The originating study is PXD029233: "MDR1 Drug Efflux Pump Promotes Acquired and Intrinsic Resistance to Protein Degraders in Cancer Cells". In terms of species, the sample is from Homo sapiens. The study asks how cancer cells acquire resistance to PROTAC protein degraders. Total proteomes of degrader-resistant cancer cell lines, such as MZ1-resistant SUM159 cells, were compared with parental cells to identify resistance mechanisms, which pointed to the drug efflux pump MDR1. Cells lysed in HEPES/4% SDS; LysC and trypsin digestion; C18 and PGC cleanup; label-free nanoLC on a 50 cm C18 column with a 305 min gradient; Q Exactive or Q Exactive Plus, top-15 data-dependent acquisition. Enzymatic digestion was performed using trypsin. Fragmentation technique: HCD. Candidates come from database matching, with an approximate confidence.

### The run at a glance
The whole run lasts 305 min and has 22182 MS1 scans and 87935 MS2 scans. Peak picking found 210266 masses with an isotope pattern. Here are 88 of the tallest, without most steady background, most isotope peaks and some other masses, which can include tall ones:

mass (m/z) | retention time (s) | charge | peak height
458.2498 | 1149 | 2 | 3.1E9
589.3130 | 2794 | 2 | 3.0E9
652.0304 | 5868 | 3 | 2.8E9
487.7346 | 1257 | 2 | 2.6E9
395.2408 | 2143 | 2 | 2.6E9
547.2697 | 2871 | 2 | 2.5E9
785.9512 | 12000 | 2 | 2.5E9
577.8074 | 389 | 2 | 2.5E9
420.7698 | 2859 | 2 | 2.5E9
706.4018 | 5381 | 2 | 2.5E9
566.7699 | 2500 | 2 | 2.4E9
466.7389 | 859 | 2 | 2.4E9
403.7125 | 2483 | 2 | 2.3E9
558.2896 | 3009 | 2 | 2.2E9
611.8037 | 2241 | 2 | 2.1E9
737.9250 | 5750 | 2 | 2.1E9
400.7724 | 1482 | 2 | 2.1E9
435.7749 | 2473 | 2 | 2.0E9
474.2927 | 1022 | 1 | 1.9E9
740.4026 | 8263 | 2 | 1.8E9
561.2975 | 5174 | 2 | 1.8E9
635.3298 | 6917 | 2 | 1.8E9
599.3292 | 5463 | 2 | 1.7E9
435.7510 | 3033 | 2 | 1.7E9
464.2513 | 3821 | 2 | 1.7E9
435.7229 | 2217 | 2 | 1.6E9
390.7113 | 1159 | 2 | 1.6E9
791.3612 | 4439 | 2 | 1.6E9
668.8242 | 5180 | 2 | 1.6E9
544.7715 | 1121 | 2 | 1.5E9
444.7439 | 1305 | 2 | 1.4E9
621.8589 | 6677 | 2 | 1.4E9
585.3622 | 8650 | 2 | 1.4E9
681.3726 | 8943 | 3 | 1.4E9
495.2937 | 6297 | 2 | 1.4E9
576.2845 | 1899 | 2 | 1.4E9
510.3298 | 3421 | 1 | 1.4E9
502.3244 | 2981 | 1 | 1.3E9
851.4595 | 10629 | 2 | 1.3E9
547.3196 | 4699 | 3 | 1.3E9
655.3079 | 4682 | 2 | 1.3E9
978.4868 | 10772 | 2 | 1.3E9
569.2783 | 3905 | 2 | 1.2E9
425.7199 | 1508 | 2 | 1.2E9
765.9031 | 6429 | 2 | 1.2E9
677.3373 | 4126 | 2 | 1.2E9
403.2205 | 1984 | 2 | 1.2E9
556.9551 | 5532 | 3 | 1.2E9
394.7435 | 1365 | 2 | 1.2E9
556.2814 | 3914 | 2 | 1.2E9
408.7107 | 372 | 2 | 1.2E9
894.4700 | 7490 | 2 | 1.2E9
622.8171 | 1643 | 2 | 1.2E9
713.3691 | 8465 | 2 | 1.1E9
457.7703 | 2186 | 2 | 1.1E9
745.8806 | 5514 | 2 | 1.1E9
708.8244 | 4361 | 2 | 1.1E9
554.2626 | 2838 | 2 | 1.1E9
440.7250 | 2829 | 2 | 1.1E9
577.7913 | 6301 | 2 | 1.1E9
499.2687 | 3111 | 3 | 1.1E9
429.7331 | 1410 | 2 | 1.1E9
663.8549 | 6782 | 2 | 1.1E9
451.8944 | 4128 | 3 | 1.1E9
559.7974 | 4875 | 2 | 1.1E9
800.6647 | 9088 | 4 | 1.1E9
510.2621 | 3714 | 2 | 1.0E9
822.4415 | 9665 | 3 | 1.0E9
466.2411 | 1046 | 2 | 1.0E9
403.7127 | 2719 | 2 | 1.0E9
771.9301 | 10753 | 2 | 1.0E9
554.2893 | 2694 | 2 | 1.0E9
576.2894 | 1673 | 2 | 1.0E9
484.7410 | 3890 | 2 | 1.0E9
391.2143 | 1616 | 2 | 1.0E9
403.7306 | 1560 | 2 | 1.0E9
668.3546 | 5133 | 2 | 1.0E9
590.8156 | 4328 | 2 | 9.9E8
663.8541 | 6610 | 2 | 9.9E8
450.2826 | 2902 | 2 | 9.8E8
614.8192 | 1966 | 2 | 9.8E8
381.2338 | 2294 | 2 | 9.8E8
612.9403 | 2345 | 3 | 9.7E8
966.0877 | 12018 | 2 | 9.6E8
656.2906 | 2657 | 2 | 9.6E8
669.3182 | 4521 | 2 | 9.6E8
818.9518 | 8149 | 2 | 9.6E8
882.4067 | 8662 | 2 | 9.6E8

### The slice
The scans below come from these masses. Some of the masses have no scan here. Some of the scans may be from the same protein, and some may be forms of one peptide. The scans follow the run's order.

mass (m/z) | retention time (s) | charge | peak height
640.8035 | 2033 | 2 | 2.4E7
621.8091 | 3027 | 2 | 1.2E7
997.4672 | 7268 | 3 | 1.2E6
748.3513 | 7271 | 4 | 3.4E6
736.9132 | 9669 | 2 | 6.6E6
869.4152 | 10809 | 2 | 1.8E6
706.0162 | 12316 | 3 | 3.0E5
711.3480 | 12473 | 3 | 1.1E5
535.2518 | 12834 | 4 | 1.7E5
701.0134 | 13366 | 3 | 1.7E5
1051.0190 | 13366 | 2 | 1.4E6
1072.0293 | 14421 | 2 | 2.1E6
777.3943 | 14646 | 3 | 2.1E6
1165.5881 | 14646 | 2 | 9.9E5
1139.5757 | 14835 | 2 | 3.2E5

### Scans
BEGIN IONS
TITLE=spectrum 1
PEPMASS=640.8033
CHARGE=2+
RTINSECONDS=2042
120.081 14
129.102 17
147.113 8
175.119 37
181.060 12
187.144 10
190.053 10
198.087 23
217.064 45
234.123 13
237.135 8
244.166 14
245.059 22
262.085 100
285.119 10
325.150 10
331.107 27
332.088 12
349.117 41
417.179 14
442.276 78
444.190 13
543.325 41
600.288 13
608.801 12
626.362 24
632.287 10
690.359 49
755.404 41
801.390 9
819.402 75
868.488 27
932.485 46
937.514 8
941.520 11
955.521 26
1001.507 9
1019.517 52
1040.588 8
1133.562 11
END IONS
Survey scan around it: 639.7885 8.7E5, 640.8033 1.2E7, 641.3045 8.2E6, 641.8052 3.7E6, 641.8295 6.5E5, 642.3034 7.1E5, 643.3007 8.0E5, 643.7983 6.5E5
Possible sequences:
- M[+15.9949]NSLEM[+15.9949]TPAVR (prob. 0.99)
Source protein: Heme oxygenase 1 (HMOX1, P09601)
Explained peaks: 175.119 (y1+), 442.276 (y4+), 543.325 (y5+), 690.359 (y6+), 819.402 (y7+), 932.485 (y8+), 1019.517 (y9+), 1133.562 (y10+), 262.085 (b2+), 349.117 (b3+), 626.362 (y6-CH4SO+), 755.404 (y7-CH4SO+), 801.390 (y7-H2O+), 868.488 (y8-CH4SO+), 955.521 (y9-CH4SO+), 1001.507 (y9-H2O+), 198.087 (b2-CH4SO+), 245.059 (b2-NH3+), 285.119 (b3-CH4SO+), 331.107 (b3-H2O+), 332.088 (b3-NH3+), 444.190 (b4-H2O+), 608.801 (p-CH4SO++), 632.287 (p-NH3++), 417.179 (int M[+15.9949]TPA)

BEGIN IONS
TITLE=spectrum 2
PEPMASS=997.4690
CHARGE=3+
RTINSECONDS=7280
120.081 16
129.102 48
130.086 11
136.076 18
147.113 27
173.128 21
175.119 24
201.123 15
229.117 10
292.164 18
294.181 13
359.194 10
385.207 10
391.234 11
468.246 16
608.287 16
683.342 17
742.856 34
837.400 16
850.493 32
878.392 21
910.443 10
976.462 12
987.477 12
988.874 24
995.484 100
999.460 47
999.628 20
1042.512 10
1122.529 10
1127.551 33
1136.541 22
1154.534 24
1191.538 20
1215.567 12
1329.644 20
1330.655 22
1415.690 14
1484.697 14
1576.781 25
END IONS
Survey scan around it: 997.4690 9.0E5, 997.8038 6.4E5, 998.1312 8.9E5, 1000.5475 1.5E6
Possible sequences:
- YKVEYPIM[+15.9949]YSTDPENGHIFNC[+57.0215]IQR (prob. 0.90)
Source protein: Glutathione S-transferase 3, mitochondrial (MGST3, O14880)
Explained peaks: 175.119 (y1+), 837.400 (y6+), 1484.697 (y12+), 742.856 (y12++), 1154.534 (y19++), 292.164 (b2+), 391.234 (b3+), 683.342 (b5+), 1127.551 (y9-NH3+), 1122.529 (y19-CH4SO++), 120.081 (imm. F), 136.076 (imm. Y)

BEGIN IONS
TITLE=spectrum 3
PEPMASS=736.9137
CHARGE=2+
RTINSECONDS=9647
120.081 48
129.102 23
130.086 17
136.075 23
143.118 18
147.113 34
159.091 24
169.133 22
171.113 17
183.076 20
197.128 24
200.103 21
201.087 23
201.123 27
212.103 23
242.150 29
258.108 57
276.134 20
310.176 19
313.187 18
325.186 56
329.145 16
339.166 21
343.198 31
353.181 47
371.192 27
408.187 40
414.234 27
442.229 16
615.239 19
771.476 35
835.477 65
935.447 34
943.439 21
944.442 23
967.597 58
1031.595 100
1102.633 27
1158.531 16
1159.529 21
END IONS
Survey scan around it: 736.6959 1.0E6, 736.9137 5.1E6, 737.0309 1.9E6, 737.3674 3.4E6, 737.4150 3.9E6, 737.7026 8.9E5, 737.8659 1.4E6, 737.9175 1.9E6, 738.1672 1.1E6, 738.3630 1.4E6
Possible sequences:
- EAGLAPVPM[+15.9949]IIFAK (prob. 0.90)
Source protein: Uroporphyrinogen decarboxylase (UROD, P06132)
Explained peaks: 147.113 (y1+), 835.477 (y7+), 1031.595 (y9+), 1102.633 (y10+), 201.087 (b2+), 258.108 (b3+), 371.192 (b4+), 442.229 (b5+), 129.102 (y1-H2O+), 130.086 (y1-NH3+), 201.123 (y2-NH3+), 771.476 (y7-CH4SO+), 967.597 (y9-CH4SO+), 183.076 (b2-H2O+), 353.181 (b4-H2O+), 343.198 (a4+), 414.234 (a5+), 143.118 (int GL-CO), 169.133 (int PV-CO), 171.113 (int GL), 197.128 (int PV), 242.150 (int AGL), 313.187 (int AGLA), 120.081 (imm. F)

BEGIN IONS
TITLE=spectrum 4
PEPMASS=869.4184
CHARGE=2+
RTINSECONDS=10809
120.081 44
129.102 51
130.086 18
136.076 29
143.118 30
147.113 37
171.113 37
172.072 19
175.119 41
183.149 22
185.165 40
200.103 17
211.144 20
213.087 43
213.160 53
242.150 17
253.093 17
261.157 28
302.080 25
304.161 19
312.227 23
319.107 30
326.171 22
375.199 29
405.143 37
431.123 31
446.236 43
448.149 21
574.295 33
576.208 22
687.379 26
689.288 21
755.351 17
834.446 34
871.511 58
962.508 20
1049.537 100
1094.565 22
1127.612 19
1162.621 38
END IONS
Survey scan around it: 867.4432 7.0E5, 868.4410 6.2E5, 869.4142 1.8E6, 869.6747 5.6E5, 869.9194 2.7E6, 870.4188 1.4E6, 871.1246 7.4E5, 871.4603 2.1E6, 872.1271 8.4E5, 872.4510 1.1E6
Possible sequences:
- [+43.0058]-QM[+15.9949]EQISQFLQAAER (prob. 0.90)
Source protein: Transgelin-2 (TAGLN2, P37802)
Explained peaks: 175.119 (y1+), 304.161 (y2+), 375.199 (y3+), 446.236 (y4+), 574.295 (y5+), 687.379 (y6+), 834.446 (y7+), 962.508 (y8+), 1049.537 (y9+), 1162.621 (y10+), 172.072 (b1+), 319.107 (b2+), 448.149 (b3+), 576.208 (b4+), 689.288 (b5+), 302.080 (b2-NH3+), 431.123 (b3-NH3+), 200.103 (int QA), 242.150 (int QI), 405.143 (int M[+15.9949]EQ), 120.081 (imm. F)

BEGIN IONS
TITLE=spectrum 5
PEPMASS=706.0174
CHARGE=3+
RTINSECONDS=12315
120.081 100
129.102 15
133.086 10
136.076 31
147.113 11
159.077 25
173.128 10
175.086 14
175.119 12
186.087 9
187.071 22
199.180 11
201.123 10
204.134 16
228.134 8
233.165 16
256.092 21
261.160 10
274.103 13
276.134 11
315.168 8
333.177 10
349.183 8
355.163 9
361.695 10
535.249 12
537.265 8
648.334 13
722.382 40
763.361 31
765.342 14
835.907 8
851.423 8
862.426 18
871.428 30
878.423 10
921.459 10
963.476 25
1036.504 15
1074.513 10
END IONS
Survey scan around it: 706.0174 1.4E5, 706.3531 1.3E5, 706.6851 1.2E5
Possible sequences:
- YGINTTDIFQTVDLW[+15.9949]EGK (prob. 0.75)
Source protein: Transgelin-2 (TAGLN2, P37802), if the peptide is right
Explained peaks: 147.113 (y1+), 204.134 (y2+), 333.177 (y3+), 535.249 (y4+), 648.334 (y5+), 763.361 (y6+), 862.426 (y7+), 963.476 (y8+), 765.342 (b7+), 878.423 (b8+), 129.102 (y1-H2O+), 315.168 (y3-H2O+), 1074.513 (y9-NH3+), 537.265 (y9-H2O++), 159.077 (int EG-CO), 173.128 (int TV-CO), 187.071 (int EG), 201.123 (int TV), 228.134 (int IN), 233.165 (int IF-CO), 261.160 (int IF), 276.134 (int FQ), 120.081 (imm. F), 136.076 (imm. Y)

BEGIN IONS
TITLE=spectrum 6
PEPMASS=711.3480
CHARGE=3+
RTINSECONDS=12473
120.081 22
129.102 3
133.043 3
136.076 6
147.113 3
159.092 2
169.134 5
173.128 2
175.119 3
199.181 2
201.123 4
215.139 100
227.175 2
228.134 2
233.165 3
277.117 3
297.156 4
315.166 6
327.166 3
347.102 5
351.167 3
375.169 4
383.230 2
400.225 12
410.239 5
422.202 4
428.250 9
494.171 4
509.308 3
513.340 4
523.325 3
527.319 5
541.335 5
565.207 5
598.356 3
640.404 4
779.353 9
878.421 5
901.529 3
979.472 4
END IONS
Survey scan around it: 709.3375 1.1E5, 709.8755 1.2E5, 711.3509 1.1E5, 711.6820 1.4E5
Possible sequences:
- YGINTTDIFQTVDLW[+31.9898]EGK (prob. 0.40)
Source protein: Transgelin-2 (TAGLN2, P37802), if the peptide is right
Explained peaks: 147.113 (y1+), 779.353 (y6+), 979.472 (y8+), 878.421 (b8+), 129.102 (y1-H2O+), 315.166 (y3-H2O+), 120.081 (imm. F), 136.076 (imm. Y), 159.092 (imm. W)

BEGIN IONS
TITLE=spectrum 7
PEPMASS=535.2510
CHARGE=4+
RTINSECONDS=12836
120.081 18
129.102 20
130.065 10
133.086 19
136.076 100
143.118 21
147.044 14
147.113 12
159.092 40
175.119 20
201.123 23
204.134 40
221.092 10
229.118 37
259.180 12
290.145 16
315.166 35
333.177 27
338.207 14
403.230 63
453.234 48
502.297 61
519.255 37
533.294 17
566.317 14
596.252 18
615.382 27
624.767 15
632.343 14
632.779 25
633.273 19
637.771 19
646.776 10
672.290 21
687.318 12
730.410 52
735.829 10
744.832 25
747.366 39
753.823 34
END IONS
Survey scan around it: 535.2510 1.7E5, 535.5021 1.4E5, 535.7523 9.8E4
Possible sequences:
- YGINTTDIFQTVDLWEGK, carrying a calcium ion in place of two protons (+37.947 Da) at an undetermined site (prob. 0.40)
Source protein: Transgelin-2 (TAGLN2, P37802), if the peptide is right
Explained peaks: 147.113 (y1+), 204.134 (y2+), 333.177 (y3+), 519.255 (y4+), 632.343 (y5+), 747.366 (y6+), 744.832 (y12++), 221.092 (b2+), 129.102 (y1-H2O+), 315.166 (y3-H2O+), 735.829 (y12-H2O++), 120.081 (imm. F), 136.076 (imm. Y), 159.092 (imm. W)

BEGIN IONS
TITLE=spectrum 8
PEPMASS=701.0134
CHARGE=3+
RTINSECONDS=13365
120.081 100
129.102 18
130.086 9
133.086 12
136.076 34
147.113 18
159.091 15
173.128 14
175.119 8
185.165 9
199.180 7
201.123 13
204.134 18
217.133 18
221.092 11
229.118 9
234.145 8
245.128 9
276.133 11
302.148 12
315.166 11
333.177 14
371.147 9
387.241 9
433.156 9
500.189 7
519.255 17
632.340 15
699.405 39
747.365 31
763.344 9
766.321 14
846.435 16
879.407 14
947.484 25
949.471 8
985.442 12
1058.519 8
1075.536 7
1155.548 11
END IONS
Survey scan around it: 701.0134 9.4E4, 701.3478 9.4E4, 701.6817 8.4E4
Possible sequences:
- YGIN[+0.9840]TTDIFQTVDLWEGK (prob. 0.90)
Source protein: Transgelin-2 (TAGLN2, P37802)
Explained peaks: 147.113 (y1+), 204.134 (y2+), 333.177 (y3+), 519.255 (y4+), 632.340 (y5+), 747.365 (y6+), 846.435 (y7+), 947.484 (y8+), 1075.536 (y9+), 221.092 (b2+), 766.321 (b7+), 879.407 (b8+), 129.102 (y1-H2O+), 130.086 (y1-NH3+), 315.166 (y3-H2O+), 1058.519 (y9-NH3+), 173.128 (int TV-CO), 201.123 (int TV), 229.118 (int IN[+0.9840]), 276.133 (int FQ), 433.156 (int N[+0.9840]TTD), 120.081 (imm. F), 136.076 (imm. Y), 159.091 (imm. W)

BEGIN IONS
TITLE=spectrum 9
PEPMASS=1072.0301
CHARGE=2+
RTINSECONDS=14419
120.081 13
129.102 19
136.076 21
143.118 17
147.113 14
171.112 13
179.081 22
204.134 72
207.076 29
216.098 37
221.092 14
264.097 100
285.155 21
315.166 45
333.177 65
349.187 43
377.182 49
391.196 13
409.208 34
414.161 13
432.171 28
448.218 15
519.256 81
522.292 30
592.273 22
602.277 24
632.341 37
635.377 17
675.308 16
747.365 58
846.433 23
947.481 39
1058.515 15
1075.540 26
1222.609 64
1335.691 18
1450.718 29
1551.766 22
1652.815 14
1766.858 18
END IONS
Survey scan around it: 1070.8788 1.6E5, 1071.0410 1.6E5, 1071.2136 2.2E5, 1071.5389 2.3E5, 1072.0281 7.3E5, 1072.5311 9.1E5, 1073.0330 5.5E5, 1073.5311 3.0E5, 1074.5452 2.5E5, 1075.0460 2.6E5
Against scan 8, the neutral mass is about 42.03 Da heavier. The peaks in common include scan 8's y2+, y3+, y4+, y5+, y6+, y7+, y8+ and y9+.
Possible sequences:
- [+43.0058]-YGINTTDIFQTVDLWEGK (prob. 0.85)
Source protein: Transgelin-2 (TAGLN2, P37802)
Explained peaks: 147.113 (y1+), 204.134 (y2+), 333.177 (y3+), 519.256 (y4+), 632.341 (y5+), 747.365 (y6+), 846.433 (y7+), 947.481 (y8+), 1075.540 (y9+), 1222.609 (y10+), 1335.691 (y11+), 1450.718 (y12+), 1551.766 (y13+), 1652.815 (y14+), 1766.858 (y15+), 207.076 (b1+), 264.097 (b2+), 377.182 (b3+), 592.273 (b5+), 129.102 (y1-H2O+), 315.166 (y3-H2O+), 1058.515 (y9-NH3+), 675.308 (b6-H2O+), 179.081 (a1+), 349.187 (a3+), 143.118 (int GI-CO), 171.112 (int GI), 216.098 (int NT), 285.155 (int GIN), 432.171 (int NTTD), 120.081 (imm. F), 136.076 (imm. Y)

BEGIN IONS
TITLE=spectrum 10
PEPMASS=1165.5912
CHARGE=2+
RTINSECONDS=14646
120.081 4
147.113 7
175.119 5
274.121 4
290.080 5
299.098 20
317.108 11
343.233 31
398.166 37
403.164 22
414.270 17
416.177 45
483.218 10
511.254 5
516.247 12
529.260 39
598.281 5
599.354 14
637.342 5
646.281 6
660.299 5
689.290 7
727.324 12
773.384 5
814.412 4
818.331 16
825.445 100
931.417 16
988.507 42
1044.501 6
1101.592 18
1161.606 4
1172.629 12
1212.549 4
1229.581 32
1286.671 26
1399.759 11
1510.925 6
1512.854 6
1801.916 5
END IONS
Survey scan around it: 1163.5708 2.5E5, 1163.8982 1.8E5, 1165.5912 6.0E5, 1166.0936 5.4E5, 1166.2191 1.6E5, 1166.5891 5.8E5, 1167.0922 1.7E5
Possible sequences:
- [+43.0058]-DGTVLC[+57.0215]ELINALYPEGQAPVK (prob. 0.85)
Source protein: Transgelin-2 (TAGLN2, P37802)
Explained peaks: 147.113 (y1+), 343.233 (y3+), 414.270 (y4+), 599.354 (y6+), 825.445 (y8+), 988.507 (y9+), 1101.592 (y10+), 1172.629 (y11+), 1286.671 (y12+), 1399.759 (y13+), 1801.916 (y16+), 317.108 (b3+), 416.177 (b4+), 529.260 (b5+), 689.290 (b6+), 818.331 (b7+), 931.417 (b8+), 1044.501 (b9+), 1229.581 (b11+), 299.098 (b3-H2O+), 398.166 (b4-H2O+), 511.254 (b5-H2O+), 1212.549 (b11-NH3+), 274.121 (int LC[+57.0215]), 290.080 (int C[+57.0215]E), 403.164 (int LC[+57.0215]E), 483.218 (int PEGQA), 516.247 (int LC[+57.0215]EL)

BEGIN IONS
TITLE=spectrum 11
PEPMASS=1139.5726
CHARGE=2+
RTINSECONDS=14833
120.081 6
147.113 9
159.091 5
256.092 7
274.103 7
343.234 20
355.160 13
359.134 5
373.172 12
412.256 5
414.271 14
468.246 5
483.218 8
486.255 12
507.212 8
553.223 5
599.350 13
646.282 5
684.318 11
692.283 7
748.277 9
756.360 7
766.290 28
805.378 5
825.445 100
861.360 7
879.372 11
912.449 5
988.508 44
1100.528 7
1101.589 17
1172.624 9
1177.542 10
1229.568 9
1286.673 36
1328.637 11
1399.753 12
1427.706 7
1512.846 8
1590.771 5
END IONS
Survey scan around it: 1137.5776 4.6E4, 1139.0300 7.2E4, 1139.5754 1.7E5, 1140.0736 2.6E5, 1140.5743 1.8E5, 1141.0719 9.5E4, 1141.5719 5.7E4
Compared with scan 10, this peptide measures about 52.04 Da lighter. Recurring here: scan 10's y4+, y6+, y8+, y9+, y10+, y11+, y12+ and y13+. Shifted by that mass: that scan's b7+ to 766.290, b8+ to 879.372, b11+ to 1177.542.
Possible sequences:
- DGTVLC[+47.9847]ELINALYPEGQAPVK (prob. 0.90)
Source protein: Transgelin-2 (TAGLN2, P37802)
Explained peaks: 147.113 (y1+), 343.234 (y3+), 414.271 (y4+), 599.350 (y6+), 825.445 (y8+), 988.508 (y9+), 1101.589 (y10+), 1172.624 (y11+), 1286.673 (y12+), 1399.753 (y13+), 1512.846 (y14+), 274.103 (b3+), 373.172 (b4+), 486.255 (b5+), 766.290 (b7+), 879.372 (b8+), 1177.542 (b11+), 256.092 (b3-H2O+), 355.160 (b4-H2O+), 468.246 (b5-H2O+), 748.277 (b7-H2O+), 861.360 (b8-H2O+), 412.256 (int LINA), 483.218 (int PEGQA), 507.212 (int LC[+47.9847]EL)

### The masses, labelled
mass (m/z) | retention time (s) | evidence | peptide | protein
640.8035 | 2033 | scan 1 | M[+15.9949]NSLEM[+15.9949]TPAVR | HMOX1
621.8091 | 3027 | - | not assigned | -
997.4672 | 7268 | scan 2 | YKVEYPIM[+15.9949]YSTDPENGHIFNC[+57.0215]IQR | MGST3
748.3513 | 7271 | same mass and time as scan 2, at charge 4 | YKVEYPIM[+15.9949]YSTDPENGHIFNC[+57.0215]IQR | MGST3
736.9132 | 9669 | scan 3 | EAGLAPVPM[+15.9949]IIFAK | UROD
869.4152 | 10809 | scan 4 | [+43.0058]-QM[+15.9949]EQISQFLQAAER | TAGLN2
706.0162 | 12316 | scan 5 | YGINTTDIFQTVDLW[+15.9949]EGK (uncertain) | TAGLN2, if the peptide is right
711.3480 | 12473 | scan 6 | YGINTTDIFQTVDLW[+31.9898]EGK (only a guess) | TAGLN2, if the peptide is right
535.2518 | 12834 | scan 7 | YGINTTDIFQTVDLWEGK with a calcium ion in place of two protons (+37.947 Da) (unlocalised) (only a guess) | TAGLN2, if the peptide is right
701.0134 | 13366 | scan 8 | YGIN[+0.9840]TTDIFQTVDLWEGK | TAGLN2
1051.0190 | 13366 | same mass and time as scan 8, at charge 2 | YGIN[+0.9840]TTDIFQTVDLWEGK | TAGLN2
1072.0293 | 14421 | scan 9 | [+43.0058]-YGINTTDIFQTVDLWEGK | TAGLN2
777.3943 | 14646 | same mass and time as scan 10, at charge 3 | [+43.0058]-DGTVLC[+57.0215]ELINALYPEGQAPVK | TAGLN2
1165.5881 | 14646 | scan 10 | [+43.0058]-DGTVLC[+57.0215]ELINALYPEGQAPVK | TAGLN2
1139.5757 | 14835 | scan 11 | DGTVLC[+47.9847]ELINALYPEGQAPVK | TAGLN2

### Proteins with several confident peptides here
- Scans 4, 8, 9, 10 and 11: 3 peptides of Transgelin-2 (TAGLN2, P37802). These scans cover residues 58-78 and 89-120 of its 199 residues. Scans 5, 6 and 7 may belong here too.